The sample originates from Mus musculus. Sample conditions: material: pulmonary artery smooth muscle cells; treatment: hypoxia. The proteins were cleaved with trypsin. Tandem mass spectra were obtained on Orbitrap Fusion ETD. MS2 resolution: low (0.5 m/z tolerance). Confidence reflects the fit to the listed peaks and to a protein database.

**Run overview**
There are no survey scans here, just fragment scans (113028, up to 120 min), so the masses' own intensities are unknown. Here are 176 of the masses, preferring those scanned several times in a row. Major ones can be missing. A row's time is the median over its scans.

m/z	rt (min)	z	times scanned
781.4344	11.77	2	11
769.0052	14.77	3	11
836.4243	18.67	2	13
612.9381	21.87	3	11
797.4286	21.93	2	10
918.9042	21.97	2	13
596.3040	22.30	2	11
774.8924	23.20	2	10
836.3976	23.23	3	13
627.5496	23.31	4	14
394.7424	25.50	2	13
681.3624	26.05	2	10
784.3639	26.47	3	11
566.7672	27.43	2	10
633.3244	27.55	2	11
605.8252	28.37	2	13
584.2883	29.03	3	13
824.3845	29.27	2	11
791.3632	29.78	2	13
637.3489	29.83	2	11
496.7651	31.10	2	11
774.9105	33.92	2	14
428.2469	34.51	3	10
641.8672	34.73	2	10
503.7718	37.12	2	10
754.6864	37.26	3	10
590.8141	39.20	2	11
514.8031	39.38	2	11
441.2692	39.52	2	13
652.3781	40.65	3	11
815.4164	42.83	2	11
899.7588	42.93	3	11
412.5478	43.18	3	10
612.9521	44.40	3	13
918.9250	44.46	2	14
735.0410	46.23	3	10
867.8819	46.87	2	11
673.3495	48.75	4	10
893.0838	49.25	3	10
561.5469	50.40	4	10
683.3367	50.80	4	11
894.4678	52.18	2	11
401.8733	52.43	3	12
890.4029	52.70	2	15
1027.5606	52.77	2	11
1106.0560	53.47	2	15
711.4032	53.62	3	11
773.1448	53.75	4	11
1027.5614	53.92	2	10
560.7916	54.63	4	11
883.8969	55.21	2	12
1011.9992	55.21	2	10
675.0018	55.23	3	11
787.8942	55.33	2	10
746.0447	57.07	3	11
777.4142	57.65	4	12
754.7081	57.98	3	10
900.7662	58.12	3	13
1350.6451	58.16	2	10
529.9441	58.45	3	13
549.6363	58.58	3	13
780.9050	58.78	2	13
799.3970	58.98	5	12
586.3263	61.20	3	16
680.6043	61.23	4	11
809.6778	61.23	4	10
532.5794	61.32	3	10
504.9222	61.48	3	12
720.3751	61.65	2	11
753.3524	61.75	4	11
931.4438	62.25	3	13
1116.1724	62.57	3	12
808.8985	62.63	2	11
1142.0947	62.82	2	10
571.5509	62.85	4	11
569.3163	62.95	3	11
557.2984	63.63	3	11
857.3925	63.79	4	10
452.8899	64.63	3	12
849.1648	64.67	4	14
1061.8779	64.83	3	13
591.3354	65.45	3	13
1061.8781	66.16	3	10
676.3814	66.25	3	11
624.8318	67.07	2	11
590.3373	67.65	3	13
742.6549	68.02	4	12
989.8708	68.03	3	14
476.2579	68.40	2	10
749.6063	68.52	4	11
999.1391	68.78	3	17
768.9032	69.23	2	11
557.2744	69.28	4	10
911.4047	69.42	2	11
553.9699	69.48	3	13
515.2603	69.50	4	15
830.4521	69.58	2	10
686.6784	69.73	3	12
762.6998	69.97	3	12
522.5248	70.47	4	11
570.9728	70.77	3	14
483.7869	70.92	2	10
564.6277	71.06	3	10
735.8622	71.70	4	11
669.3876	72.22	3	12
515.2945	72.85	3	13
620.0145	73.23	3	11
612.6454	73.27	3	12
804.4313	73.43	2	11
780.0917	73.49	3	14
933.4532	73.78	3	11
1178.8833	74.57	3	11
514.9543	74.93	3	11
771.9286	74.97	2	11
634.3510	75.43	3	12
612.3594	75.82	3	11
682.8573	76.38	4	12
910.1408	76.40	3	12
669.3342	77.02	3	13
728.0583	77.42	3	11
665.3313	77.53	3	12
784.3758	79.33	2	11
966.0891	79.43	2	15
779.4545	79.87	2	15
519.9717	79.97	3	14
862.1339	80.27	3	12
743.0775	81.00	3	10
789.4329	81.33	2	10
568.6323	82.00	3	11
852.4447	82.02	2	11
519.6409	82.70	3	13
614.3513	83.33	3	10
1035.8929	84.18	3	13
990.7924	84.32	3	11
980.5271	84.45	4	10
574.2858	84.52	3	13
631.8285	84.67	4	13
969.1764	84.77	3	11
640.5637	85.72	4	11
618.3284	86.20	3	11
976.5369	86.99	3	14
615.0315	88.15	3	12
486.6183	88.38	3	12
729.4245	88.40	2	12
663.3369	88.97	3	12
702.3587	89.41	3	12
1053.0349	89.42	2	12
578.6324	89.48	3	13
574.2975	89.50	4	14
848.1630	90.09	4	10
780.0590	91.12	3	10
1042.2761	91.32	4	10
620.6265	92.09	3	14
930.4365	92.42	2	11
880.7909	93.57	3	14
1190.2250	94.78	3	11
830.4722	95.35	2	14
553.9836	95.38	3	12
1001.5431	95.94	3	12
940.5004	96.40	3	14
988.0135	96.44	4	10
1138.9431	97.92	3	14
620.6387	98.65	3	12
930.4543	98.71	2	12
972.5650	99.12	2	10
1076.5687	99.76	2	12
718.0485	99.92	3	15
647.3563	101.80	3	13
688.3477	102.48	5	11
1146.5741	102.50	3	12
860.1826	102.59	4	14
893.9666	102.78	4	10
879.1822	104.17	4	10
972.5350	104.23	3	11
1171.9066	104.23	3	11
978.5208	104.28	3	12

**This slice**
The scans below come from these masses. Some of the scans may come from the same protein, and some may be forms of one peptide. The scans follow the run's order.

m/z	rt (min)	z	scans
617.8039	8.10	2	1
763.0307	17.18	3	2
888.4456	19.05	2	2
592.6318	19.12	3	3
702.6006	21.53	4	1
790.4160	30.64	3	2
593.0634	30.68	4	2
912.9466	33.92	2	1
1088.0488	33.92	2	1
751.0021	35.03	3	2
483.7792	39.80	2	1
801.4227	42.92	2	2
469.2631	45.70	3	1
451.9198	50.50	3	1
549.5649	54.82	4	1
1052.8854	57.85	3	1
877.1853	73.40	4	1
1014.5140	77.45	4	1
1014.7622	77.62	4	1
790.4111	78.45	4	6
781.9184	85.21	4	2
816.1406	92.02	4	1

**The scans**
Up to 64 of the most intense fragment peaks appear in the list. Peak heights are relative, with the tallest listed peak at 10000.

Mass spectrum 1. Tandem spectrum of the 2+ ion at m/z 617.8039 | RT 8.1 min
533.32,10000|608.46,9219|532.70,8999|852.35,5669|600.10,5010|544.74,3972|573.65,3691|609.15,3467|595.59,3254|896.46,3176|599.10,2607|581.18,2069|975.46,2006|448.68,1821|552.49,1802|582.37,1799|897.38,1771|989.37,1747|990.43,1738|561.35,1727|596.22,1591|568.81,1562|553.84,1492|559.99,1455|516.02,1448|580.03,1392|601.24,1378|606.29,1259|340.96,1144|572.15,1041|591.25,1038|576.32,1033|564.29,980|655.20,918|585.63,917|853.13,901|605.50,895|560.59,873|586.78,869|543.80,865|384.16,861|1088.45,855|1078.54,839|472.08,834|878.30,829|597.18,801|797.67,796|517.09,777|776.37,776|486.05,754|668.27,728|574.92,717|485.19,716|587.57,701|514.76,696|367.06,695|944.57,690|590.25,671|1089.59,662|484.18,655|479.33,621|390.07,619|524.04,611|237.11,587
Ion assignments: 608.46 [precursor-H2O++], 852.35 [b7], 544.74 [b9++], 581.18 [b5], 975.46 [y8], 552.49 [y9++], 989.37 [b8], 564.29 [b5-NH3], 1088.45 [b9], 1089.59 [b9 iso1], 479.33 [y8-H2O++], 390.07 [a4]
Best match: MQASYRDHVK
ID confidence: 99%
Source protein: Ribosome-binding protein 1 (Rrbp1, Q99PL5)

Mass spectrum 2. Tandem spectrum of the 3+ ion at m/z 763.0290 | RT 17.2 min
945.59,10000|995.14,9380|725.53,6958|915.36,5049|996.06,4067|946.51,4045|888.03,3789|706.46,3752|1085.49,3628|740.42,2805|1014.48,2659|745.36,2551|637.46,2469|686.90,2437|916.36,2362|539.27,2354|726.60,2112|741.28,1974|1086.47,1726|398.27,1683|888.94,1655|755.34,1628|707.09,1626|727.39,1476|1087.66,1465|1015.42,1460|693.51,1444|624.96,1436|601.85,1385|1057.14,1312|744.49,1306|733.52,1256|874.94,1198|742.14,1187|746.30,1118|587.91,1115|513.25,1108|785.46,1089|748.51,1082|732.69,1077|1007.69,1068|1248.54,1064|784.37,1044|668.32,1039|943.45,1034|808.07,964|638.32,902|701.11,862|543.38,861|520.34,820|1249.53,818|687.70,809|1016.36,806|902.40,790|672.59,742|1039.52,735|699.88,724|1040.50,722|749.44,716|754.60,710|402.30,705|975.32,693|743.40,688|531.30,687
Ion assignments: 945.59 [y15++], 995.14 [y16++], 725.53 [y18+++], 915.36 [y7], 888.03 [y14++], 706.46 [y17+++], 1085.49 [y9], 1014.48 [y8], 637.46 [b11++], 686.90 [b12++], 916.36 [y7 iso1], 539.27 [y4], 1086.47 [y9 iso1], 398.27 [b4], 755.34 [y6], 1015.42 [y8 iso1], 693.51 [y11++], 624.96 [y10++], 601.85 [b10++], 1057.14 [b18++], 874.94 [b15++], 513.25 [b5], 748.51 [y12-H2O++], 1007.69 [b17++], 1248.54 [y10], 668.32 [y5], 943.45 [b16++], 808.07 [y13++], 543.38 [y9++], 520.34 [b9++], 1249.53 [y10 iso1], 902.40 [b8], 1039.52 [b9], 402.30 [y3]
Best match: IGKVDC[+57.0215]TQHYAVC[+57.0215]SEHQVR
ID confidence: 99%
Source protein: Thioredoxin domain-containing protein 5 (Txndc5, Q91W90)

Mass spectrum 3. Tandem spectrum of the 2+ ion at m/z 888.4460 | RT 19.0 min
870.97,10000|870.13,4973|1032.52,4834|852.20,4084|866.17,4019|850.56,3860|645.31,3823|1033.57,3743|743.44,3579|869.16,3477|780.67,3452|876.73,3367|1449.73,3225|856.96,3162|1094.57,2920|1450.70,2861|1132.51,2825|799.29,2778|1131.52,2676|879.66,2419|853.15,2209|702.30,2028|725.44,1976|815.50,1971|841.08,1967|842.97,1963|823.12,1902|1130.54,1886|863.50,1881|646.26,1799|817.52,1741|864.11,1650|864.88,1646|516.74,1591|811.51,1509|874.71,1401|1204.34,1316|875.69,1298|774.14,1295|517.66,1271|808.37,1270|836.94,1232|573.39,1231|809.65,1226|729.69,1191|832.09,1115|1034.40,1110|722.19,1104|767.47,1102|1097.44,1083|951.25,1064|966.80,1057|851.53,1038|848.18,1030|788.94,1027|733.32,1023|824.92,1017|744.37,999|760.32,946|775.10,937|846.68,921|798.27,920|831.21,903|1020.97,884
Ion assignments: 1449.73 [y13], 1094.57 [y10], 1450.70 [y13 iso1], 879.66 [precursor-H2O++], 702.30 [y6], 725.44 [y13++], 573.39 [y5], 722.19 [b7-NH3]
Best match: TPQPEEGATYEGIQKK
ID confidence: 90%
Source protein: Mitochondrial 10-formyltetrahydrofolate dehydrogenase (Aldh1l2, Q8K009)

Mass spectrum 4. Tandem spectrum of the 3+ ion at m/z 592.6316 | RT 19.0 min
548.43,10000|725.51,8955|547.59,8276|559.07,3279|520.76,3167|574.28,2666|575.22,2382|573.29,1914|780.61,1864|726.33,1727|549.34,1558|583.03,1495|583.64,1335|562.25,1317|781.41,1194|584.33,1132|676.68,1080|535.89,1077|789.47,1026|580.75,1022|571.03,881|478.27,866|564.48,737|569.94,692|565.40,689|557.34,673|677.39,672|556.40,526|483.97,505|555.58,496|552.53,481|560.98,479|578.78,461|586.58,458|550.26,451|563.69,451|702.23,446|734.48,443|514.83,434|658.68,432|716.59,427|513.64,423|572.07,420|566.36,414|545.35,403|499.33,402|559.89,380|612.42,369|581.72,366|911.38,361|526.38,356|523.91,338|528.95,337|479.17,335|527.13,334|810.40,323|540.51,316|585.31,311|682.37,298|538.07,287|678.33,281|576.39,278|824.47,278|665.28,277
Ion assignments: 725.51 [y13++], 547.59 [y10++], 559.07 [y15+++], 573.29 [y5], 780.61 [y14-H2O++], 676.68 [y12++], 789.47 [y14++], 911.38 [b9], 810.40 [b8], 682.37 [b6]
Best match: TPQPEEGATYEGIQKK
ID confidence: 99%
Source protein: Mitochondrial 10-formyltetrahydrofolate dehydrogenase (Aldh1l2, Q8K009)

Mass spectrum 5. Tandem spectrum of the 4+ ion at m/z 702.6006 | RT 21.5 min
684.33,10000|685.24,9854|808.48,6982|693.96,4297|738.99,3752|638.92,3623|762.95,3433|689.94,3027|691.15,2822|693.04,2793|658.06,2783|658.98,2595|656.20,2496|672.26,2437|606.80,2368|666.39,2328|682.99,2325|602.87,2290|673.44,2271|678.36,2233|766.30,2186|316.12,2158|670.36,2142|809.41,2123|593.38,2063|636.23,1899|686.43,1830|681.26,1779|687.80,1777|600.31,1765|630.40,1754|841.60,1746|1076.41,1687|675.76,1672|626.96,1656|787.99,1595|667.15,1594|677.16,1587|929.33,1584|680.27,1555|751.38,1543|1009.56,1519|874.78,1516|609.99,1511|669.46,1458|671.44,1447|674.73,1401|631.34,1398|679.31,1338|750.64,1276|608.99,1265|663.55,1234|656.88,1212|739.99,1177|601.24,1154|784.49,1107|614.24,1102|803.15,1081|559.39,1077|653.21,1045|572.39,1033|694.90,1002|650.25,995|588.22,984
Ion assignments: 808.48 [y24+++], 693.96 [y13++], 738.99 [y22+++], 638.92 [y19+++], 762.95 [y23+++], 682.99 [b14++], 593.38 [b6], 630.40 [y6], 1009.56 [b10], 650.25 [b7]
Best match: SVVVHAGEDDLGKGGN[+0.9840]QASLQNGNAGRR
ID confidence: 40%
Other candidates: SVVVHAGEDDLGKGGNQASLQN[+0.9840]GNAGRR, 30%; SVVVHAGEDDLGKGGNQASLQNGN[+0.9840]AGRR, 15%; SVVVHAGEDDLGKGGNQ[+0.9840]ASLQNGNAGRR, 5%
Source protein: Extracellular superoxide dismutase [Cu-Zn] (Sod3, O09164)

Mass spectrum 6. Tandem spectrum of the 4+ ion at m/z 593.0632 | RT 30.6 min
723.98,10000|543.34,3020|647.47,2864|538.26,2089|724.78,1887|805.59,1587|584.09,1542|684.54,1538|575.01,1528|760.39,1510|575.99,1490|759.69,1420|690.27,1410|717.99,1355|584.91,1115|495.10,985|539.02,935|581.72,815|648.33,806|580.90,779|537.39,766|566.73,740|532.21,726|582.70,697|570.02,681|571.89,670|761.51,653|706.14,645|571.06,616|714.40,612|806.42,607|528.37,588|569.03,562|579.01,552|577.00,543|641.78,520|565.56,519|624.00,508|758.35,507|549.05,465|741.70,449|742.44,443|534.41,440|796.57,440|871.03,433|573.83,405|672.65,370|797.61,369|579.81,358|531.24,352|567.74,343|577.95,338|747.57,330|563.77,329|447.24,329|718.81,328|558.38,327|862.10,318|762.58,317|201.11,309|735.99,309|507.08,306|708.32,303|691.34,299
Ion assignments: 723.98 [y19+++], 543.34 [b10-H2O++], 647.47 [y6 or y17+++], 538.26 [y14+++], 805.59 [b14++], 575.01 [b15+++ or y15-H2O+++], 760.39 [y7], 690.27 [y18+++], 495.10 [y13+++], 761.51 [y7 iso1], 758.35 [b7], 871.03 [y15++], 447.24 [y4], 201.11 [b2]
Best match: SLTQAKEESEKQLHLAEAQTK
ID confidence: 99%
Source protein: Ribosome-binding protein 1 (Rrbp1, Q99PL5)

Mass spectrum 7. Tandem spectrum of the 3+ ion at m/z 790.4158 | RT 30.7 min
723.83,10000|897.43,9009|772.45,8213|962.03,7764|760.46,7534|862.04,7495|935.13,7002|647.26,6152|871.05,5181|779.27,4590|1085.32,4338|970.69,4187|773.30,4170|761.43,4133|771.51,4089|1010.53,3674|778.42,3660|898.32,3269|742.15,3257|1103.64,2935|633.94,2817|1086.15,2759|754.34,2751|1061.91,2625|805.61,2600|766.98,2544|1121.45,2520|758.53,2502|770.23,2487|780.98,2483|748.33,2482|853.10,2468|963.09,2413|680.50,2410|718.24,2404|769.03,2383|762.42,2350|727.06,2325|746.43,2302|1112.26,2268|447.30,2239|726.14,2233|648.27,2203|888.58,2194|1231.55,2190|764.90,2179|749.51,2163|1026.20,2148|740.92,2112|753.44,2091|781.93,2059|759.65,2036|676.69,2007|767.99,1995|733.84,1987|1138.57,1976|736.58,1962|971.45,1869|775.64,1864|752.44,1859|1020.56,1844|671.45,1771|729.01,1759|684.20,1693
Same neutral mass as scan 6, in a different charge state and at about the same time. The peaks in common include scan 6's b7, b14++, y4, y7, y15++ and y19+++.
Ion assignments: 723.83 [y19+++], 897.43 [y8], 962.03 [b17++], 760.46 [y7], 862.04 [b15++], 935.13 [y16++], 647.26 [y6], 871.05 [y15++], 1085.32 [y19++], 970.69 [y17++], 761.43 [y7 iso1], 1010.53 [y9], 898.32 [y8 iso1], 742.15 [y13++], 633.94 [y11++], 1061.91 [b19++], 805.61 [b14++], 758.53 [b7], 853.10 [b15-H2O++], 680.50 [b12++], 1112.26 [b20++], 447.30 [y4], 648.27 [y6 iso1], 888.58 [b16-H2O++], 1231.55 [b11], 1138.57 [y10], 671.45 [b12-H2O++]
Best match: SLTQAKEESEKQLHLAEAQTK
ID confidence: 99%
Source protein: Ribosome-binding protein 1 (Rrbp1, Q99PL5)

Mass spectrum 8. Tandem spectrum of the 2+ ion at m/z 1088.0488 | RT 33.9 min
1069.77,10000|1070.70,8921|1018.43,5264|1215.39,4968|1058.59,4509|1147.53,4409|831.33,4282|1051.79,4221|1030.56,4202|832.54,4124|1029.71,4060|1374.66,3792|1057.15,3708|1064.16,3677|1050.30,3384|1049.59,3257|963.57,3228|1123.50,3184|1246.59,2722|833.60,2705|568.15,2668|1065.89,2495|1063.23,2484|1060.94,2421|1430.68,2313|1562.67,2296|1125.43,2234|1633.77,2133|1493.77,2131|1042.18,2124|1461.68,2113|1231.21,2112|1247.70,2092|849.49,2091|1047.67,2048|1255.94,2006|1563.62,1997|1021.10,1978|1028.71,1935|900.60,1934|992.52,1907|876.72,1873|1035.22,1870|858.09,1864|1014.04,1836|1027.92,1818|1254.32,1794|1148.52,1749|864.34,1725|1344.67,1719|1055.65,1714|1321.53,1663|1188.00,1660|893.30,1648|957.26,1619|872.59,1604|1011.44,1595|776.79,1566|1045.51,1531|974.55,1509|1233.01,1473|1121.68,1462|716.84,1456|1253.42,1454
Ion assignments: 1018.43 [y9], 1147.53 [y10], 1030.56 [y19++], 1374.66 [y12], 1246.59 [y11], 1562.67 [y14], 1633.77 [y15], 1461.68 [y13], 1247.70 [y11 iso1], 1563.62 [y14 iso1], 1148.52 [y10 iso1], 1011.44 [b10-NH3]
Best match: DALNQATSQVESKQNTELAK
ID confidence: 90%
Source protein: Ribosome-binding protein 1 (Rrbp1, Q99PL5)

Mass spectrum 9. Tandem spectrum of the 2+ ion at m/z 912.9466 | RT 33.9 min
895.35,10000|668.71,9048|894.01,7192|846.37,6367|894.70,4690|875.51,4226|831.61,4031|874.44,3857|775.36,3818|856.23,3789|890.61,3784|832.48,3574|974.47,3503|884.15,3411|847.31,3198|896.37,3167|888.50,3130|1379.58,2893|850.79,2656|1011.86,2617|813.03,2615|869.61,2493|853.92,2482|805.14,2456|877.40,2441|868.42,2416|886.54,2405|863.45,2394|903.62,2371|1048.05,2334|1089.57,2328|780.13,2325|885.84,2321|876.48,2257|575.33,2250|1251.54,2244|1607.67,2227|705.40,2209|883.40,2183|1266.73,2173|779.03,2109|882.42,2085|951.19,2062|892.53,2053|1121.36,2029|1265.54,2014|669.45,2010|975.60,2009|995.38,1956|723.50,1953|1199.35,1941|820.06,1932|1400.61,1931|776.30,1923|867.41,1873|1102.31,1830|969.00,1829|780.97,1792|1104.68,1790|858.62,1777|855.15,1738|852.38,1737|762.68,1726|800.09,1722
Ion assignments: 846.37 [y8], 775.36 [y7], 974.47 [y9], 847.31 [y8 iso1], 1379.58 [b12], 813.03 [y14++], 863.45 [y15++], 575.33 [y5], 1607.67 [b14], 705.40 [b6-H2O], 1121.36 [b10], 1265.54 [y11], 975.60 [y9 iso1], 723.50 [b6], 776.30 [y7 iso1], 1102.31 [y10]
Best match: VTTEEYQKAAEEVEAK
ID confidence: 99%
Source protein: MICOS complex subunit Mic19 (Chchd3, Q9CRB9)

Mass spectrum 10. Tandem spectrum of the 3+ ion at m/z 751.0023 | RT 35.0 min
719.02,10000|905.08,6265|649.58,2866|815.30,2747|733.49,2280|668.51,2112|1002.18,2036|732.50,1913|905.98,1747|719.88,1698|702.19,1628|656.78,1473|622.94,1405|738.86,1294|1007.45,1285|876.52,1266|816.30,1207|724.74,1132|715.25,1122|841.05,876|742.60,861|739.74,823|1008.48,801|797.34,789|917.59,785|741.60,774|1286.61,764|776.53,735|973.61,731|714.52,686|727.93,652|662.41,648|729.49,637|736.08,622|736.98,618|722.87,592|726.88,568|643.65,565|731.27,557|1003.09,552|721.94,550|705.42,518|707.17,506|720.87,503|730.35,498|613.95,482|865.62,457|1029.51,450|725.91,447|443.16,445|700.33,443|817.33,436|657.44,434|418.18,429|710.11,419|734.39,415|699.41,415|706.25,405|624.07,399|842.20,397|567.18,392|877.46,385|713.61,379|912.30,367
Ion assignments: 719.02 [y12++], 905.08 [y16++], 649.58 [y17+++], 815.30 [b8], 1002.18 [y18++], 732.50 [y6], 702.19 [y19+++], 622.94 [b12++], 1007.45 [y8], 876.52 [y15++], 816.30 [b8 iso1], 715.25 [y6-NH3], 841.05 [y14++], 1008.48 [y8 iso1], 797.34 [b8-H2O], 917.59 [b17++], 776.53 [y13++], 973.61 [y17++], 443.16 [b4], 700.33 [b7], 418.18 [y3]
Best match: FTGHGAEDSRADQFANEWGR
ID confidence: 99%
Source protein: Serum amyloid A-3 protein (Saa3, P04918)

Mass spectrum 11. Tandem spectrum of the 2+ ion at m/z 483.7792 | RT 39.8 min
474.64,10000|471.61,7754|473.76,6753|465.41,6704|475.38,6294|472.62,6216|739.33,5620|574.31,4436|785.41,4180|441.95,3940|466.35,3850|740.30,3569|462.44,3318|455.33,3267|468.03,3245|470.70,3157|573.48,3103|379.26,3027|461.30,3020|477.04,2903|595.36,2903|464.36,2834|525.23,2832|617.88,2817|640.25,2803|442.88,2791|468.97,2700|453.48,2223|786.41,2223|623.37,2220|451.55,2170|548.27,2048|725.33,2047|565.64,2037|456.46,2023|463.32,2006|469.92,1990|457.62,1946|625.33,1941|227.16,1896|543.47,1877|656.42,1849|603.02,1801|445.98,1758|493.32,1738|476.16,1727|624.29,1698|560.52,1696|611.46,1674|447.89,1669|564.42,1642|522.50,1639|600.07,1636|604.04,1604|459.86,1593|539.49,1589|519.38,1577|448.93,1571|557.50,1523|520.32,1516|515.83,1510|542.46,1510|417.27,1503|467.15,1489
Ion assignments: 474.64 [precursor-H2O++], 785.41 [b7], 525.23 [y4], 786.41 [b7 iso1], 725.33 [y6], 543.47 [b5], 656.42 [b6]
Best match: IKTVTLEY
ID confidence: 90%
Source protein: Mitochondrial 10-formyltetrahydrofolate dehydrogenase (Aldh1l2, Q8K009)

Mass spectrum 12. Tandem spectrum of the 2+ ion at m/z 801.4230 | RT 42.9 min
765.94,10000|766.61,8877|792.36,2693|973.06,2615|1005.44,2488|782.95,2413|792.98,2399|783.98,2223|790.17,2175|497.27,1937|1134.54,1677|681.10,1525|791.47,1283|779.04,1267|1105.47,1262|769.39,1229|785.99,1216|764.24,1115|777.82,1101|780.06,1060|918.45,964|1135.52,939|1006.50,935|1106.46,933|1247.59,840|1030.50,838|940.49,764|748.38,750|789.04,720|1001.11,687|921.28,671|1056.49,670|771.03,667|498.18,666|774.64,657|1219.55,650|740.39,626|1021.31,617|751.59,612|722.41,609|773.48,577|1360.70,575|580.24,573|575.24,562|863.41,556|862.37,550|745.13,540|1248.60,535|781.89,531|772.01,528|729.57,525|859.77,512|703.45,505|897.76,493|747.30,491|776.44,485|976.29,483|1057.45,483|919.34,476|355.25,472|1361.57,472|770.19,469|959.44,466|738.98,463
Ion assignments: 792.36 [precursor-H2O++], 1005.44 [y9], 1134.54 [y10], 681.10 [y12++], 918.45 [y8], 1135.52 [y10 iso1], 1006.50 [y9 iso1], 1247.59 [y11], 1360.70 [y12], 580.24 [b5-NH3], 575.24 [y5], 1248.60 [y11 iso1], 703.45 [y6], 919.34 [y8 iso1], 355.25 [b3], 1361.57 [y12 iso1]
Best match: QLLLESQSQLDEAK
ID confidence: 99%
Source protein: Ribosome-binding protein 1 (Rrbp1, Q99PL5)

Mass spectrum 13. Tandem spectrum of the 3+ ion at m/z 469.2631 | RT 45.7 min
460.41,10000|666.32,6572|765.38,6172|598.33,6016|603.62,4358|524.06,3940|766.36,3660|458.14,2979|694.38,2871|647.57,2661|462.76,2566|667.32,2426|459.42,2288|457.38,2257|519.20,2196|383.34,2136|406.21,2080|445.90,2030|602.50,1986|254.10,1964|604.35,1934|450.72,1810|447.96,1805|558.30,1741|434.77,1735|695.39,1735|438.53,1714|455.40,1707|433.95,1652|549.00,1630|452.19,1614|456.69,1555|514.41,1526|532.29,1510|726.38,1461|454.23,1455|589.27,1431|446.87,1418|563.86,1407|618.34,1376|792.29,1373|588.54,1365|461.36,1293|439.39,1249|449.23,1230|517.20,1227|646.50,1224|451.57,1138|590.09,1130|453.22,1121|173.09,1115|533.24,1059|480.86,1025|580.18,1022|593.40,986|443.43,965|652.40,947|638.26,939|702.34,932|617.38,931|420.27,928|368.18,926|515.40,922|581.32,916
Ion assignments: no assignments
Best match: no reliable match

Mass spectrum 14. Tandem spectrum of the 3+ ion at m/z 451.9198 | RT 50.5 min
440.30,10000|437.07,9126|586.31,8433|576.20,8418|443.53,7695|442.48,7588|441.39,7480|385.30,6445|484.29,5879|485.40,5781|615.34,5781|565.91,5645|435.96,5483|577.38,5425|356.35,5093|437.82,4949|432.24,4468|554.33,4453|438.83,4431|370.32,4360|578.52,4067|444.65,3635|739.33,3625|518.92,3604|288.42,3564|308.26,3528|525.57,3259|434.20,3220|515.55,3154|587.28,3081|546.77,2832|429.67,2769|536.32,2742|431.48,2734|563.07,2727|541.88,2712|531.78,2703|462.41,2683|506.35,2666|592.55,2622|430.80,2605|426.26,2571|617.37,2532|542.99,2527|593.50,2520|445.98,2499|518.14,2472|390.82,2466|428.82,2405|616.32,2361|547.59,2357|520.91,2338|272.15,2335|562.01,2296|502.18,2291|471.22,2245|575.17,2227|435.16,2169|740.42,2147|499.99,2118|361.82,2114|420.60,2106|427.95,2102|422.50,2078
Ion assignments: 385.30 [y3], 484.29 [y4], 615.34 [y5], 435.96 [b8++], 370.32 [b7++], 739.33 [b7], 518.92 [y9++], 541.88 [b10++], 616.32 [y5 iso1], 272.15 [y2], 740.42 [b7 iso1]
Best match: GFIHNGIMVLPR
ID confidence: 99%
Source protein: Bifunctional heparan sulfate N-deacetylase/N-sulfotransferase 1 (Ndst1, Q3UHN9) (or a close relative)

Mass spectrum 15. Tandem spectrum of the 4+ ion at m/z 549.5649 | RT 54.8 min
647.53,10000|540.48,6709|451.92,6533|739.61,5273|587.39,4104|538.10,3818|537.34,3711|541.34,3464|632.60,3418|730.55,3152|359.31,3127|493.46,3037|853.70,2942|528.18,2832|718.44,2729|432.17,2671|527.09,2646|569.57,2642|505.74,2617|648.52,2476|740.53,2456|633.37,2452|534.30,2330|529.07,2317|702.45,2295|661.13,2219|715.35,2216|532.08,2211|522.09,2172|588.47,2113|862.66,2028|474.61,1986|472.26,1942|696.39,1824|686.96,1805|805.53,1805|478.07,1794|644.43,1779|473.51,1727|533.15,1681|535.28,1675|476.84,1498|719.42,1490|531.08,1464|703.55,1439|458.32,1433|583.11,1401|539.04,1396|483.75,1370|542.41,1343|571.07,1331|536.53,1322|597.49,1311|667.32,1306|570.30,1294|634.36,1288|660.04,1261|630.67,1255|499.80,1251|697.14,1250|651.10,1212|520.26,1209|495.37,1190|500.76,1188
Ion assignments: 647.53 [b12++], 451.92 [y8++], 739.61 [b14++], 587.39 [y5], 537.34 [b15+++], 730.55 [b14-H2O++], 359.31 [y3], 493.46 [b14+++], 718.44 [y6], 588.47 [y5 iso1], 862.66 [b16++], 472.26 [y4 or a5], 805.53 [y7], 719.42 [y6 iso1], 583.11 [b11++]
Best match: GSELLKKPPTLEPSMDIVLK
ID confidence: 90%
Source protein: Ribosome-binding protein 1 (Rrbp1, Q99PL5)

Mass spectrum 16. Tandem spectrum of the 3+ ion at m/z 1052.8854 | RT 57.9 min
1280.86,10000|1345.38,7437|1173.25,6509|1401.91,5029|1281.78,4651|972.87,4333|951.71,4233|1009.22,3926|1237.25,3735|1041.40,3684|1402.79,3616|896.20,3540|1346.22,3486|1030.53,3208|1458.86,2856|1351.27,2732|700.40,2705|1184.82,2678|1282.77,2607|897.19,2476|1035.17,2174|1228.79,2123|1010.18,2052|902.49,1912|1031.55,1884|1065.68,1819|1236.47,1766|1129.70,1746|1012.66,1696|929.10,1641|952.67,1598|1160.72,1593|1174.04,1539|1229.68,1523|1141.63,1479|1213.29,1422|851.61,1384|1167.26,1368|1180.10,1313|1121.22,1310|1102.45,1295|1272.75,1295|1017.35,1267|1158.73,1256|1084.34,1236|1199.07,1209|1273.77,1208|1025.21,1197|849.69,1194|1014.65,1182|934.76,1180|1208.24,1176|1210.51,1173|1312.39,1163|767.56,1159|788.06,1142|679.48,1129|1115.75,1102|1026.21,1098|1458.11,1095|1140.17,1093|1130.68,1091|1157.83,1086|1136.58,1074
Ion assignments: 1280.86 [y23++], 1345.38 [y24++], 1173.25 [y21++], 1401.91 [y25++], 972.87 [y26+++], 951.71 [y17++], 1009.22 [y18++], 1237.25 [y22++], 1030.53 [y9], 700.40 [y6], 902.49 [y8], 1031.55 [y9 iso1], 1065.68 [y19++], 1129.70 [y20++], 1141.63 [y10-NH3], 851.61 [y15++], 1158.73 [y10], 679.48 [y12++], 1458.11 [y26++]
Best match: QLLLESQSQLDEAKSEAQKQSDELALVR
ID confidence: 99%
Source protein: Ribosome-binding protein 1 (Rrbp1, Q99PL5)

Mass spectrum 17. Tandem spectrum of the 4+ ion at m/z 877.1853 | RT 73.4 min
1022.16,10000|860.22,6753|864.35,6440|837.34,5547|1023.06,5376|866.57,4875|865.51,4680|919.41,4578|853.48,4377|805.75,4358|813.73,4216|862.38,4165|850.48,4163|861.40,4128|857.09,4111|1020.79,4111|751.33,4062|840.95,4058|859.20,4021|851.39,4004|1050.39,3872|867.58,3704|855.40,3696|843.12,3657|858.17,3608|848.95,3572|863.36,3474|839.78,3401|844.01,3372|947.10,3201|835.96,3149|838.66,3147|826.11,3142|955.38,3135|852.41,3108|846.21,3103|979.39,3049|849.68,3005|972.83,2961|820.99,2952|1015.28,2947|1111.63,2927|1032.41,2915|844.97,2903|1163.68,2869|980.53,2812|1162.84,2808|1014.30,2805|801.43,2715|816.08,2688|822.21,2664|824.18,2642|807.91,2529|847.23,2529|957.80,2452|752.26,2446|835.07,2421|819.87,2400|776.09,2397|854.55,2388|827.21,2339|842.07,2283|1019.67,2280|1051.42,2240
Ion assignments: 850.48 [y7], 751.33 [y6], 1050.39 [y9], 979.39 [y8], 1163.68 [y10], 752.26 [y6 iso1], 1051.42 [y9 iso1]
Best match: NLAPTWEELSKKEFPGLSDVTIAEVDC[+57.0215]TAER
ID confidence: 90%
Source protein: Thioredoxin domain-containing protein 5 (Txndc5, Q91W90)

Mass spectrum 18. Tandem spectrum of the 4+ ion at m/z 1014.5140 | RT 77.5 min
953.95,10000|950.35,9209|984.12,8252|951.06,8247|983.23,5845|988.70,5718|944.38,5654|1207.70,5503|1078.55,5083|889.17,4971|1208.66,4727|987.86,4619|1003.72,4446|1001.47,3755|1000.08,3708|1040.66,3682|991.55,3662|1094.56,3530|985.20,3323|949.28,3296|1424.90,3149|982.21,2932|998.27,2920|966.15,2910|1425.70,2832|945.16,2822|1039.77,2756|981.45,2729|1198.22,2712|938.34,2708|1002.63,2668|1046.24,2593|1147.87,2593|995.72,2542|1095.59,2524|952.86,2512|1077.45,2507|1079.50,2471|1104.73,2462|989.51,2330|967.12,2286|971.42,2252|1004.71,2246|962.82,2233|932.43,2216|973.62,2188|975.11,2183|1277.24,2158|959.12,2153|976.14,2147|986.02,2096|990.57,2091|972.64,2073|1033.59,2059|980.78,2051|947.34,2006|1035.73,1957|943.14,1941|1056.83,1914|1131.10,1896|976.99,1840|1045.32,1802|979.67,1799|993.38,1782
Ion assignments: 950.35 [y25+++], 1207.70 [b11], 1208.66 [b11 iso1], 1094.56 [b10 or b21++], 1424.90 [y25++ or y11], 1198.22 [y20++], 1147.87 [y19++]
Best match: IIPTLEEGLQLPSPTATSQLPLESDAVEC[+57.0215]LNYQHYK
ID confidence: 90%
Source protein: Heterogeneous nuclear ribonucleoprotein K (Hnrnpk, P61979)

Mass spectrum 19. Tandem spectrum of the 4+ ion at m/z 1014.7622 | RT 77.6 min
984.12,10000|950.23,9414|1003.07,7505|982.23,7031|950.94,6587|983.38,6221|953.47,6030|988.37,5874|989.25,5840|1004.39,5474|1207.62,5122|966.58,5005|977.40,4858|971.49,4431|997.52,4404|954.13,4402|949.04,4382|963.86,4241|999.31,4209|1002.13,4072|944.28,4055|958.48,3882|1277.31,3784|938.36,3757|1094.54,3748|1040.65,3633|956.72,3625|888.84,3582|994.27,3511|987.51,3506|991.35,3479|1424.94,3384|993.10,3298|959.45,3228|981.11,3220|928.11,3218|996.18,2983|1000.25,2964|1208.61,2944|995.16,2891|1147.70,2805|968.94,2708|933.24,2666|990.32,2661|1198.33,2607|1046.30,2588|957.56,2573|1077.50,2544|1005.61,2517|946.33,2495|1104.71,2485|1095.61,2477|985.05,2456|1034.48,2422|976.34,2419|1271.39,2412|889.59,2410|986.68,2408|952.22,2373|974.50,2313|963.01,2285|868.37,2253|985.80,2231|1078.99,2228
Ion assignments: 966.58 [b9], 1094.54 [b21++], 1424.94 [y25++], 1147.70 [y19++], 1198.33 [y20++], 1046.30 [b20++], 1077.50 [b10-H2O]
Best match: IIPTLEEGLQ[+0.9840]LPSPTATSQLPLESDAVEC[+57.0215]LNYQHYK
ID confidence: 20%
Other candidates: IIPTLEEGLQLPSPTATSQLPLESDAVEC[+57.0215]LNYQHYK isolated at M+1, 15%; IIPTLEEGLQLPSPTATSQLPLESDAVEC[+57.0215]LN[+0.9840]YQHYK, 15%; IIPTLEEGLQLPSPTATSQ[+0.9840]LPLESDAVEC[+57.0215]LNYQHYK, 10%; anything else, 40%
Source protein: Heterogeneous nuclear ribonucleoprotein K (Hnrnpk, P61979), if the peptide is right

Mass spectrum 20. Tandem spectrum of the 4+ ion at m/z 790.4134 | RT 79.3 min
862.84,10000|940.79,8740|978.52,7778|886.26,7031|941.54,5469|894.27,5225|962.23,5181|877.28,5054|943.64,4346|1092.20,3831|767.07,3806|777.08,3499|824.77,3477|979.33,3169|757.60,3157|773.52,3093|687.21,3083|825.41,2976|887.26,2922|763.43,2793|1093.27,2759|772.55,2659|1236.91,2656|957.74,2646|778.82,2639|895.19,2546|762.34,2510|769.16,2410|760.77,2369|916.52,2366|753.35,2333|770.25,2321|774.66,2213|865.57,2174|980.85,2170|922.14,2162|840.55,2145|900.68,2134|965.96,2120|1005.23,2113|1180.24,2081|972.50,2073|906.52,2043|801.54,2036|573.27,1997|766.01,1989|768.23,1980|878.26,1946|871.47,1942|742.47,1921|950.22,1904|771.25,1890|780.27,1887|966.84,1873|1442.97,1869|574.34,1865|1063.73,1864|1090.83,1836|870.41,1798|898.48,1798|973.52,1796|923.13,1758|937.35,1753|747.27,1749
Ion assignments: 894.27 [y17++], 877.28 [y25+++], 943.64 [y18++], 773.52 [y22+++], 1236.91 [b24++], 778.82 [b16++], 865.57 [y16++], 840.55 [b8], 900.68 [y8], 801.54 [y7], 573.27 [y5], 937.35 [b9-H2O]
Best match: ELASQPDVDGFLVGGASLKPEFVDIINAKQ isolated at M+1
ID confidence: 35%
Other candidates: ELASQ[+0.9840]PDVDGFLVGGASLKPEFVDIINAKQ, 30%; ELASQPDVDGFLVGGASLKPEFVDIIN[+0.9840]AKQ, 5%; anything else, 30%
Source protein: Triosephosphate isomerase (Tpi1, P17751), if the peptide is right

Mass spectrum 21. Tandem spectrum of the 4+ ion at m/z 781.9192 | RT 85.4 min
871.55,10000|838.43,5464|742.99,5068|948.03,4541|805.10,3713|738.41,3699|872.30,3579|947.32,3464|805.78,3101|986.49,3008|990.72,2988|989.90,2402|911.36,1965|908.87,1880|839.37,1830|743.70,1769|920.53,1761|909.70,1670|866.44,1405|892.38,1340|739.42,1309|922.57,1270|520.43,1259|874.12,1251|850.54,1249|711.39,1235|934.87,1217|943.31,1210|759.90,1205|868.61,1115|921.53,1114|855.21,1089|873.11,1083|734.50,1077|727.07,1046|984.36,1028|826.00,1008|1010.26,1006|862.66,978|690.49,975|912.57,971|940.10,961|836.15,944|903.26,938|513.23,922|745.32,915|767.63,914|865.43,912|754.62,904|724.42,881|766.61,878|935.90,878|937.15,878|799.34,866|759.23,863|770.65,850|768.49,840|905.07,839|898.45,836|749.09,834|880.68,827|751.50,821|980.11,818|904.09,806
Ion assignments: no assignments
Best match: unidentified

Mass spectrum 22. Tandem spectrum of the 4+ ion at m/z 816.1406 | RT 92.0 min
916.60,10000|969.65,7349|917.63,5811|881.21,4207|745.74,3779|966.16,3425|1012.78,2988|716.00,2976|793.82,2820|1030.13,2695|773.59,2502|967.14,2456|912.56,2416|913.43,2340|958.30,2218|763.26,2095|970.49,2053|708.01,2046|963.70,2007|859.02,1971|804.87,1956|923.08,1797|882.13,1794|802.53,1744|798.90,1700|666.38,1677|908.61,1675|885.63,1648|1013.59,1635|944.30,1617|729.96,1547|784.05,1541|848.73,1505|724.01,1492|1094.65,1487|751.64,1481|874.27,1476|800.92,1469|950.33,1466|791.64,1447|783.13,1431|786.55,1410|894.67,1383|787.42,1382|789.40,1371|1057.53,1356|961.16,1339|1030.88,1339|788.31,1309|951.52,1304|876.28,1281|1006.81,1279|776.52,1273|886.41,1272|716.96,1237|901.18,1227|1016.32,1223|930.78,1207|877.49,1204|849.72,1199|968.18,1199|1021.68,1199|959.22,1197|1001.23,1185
Ion assignments: 916.60 [y16++], 881.21 [y15++], 966.16 [y17++], 1030.13 [y18++], 859.02 [b16++]
Best match: LIFGVDDESVQQVAQSMGTVVMEYKDNMK
ID confidence: 90%
Source protein: Immunity-related GTPase family M protein 1 (Irgm1, Q60766)

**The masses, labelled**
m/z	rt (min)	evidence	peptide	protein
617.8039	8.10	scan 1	MQASYRDHVK	Rrbp1
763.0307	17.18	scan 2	IGKVDC[+57.0215]TQHYAVC[+57.0215]SEHQVR	Txndc5
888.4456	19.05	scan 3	TPQPEEGATYEGIQKK	Aldh1l2
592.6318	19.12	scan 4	TPQPEEGATYEGIQKK	Aldh1l2
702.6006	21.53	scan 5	SVVVHAGEDDLGKGGN[+0.9840]QASLQNGNAGRR (site uncertain)	Sod3
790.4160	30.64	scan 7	SLTQAKEESEKQLHLAEAQTK	Rrbp1
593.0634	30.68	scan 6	SLTQAKEESEKQLHLAEAQTK	Rrbp1
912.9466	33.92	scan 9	VTTEEYQKAAEEVEAK	Chchd3
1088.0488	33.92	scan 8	DALNQATSQVESKQNTELAK	Rrbp1
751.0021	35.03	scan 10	FTGHGAEDSRADQFANEWGR	Saa3
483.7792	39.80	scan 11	IKTVTLEY	Aldh1l2
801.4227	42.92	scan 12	QLLLESQSQLDEAK	Rrbp1
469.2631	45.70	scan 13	unknown	-
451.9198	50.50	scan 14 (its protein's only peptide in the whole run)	GFIHNGIMVLPR	Ndst1 (or a close relative) (rests on one peptide)
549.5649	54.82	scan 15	GSELLKKPPTLEPSMDIVLK	Rrbp1
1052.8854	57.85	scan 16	QLLLESQSQLDEAKSEAQKQSDELALVR	Rrbp1
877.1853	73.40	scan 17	NLAPTWEELSKKEFPGLSDVTIAEVDC[+57.0215]TAER	Txndc5
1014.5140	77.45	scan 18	IIPTLEEGLQLPSPTATSQLPLESDAVEC[+57.0215]LNYQHYK	Hnrnpk
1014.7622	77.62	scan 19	IIPTLEEGLQ[+0.9840]LPSPTATSQLPLESDAVEC[+57.0215]LNYQHYK (only a guess)	Hnrnpk, if the peptide is right
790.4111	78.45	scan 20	ELASQPDVDGFLVGGASLKPEFVDIINAKQ isolated at M+1 (only a guess)	Tpi1, if the peptide is right
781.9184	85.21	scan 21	unknown	-
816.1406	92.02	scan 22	LIFGVDDESVQQVAQSMGTVVMEYKDNMK	Irgm1

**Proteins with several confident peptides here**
- Scans 1, 6, 7, 8, 12, 15 and 16: 6 peptides of Ribosome-binding protein 1 (Rrbp1, Q99PL5). These scans cover residues 965-974, 1010-1029, 1244-1264, 1293-1312 and 1427-1454 of its 1605 residues.
- Scans 2 and 17: 2 peptides of Thioredoxin domain-containing protein 5 (Txndc5, Q91W90). These scans cover residues 228-246 and 340-370 of its 417 residues.
- Scans 3, 4 and 11: 2 peptides of Mitochondrial 10-formyltetrahydrofolate dehydrogenase (Aldh1l2, Q8K009). These scans cover residues 213-228 and 916-923 of its 923 residues.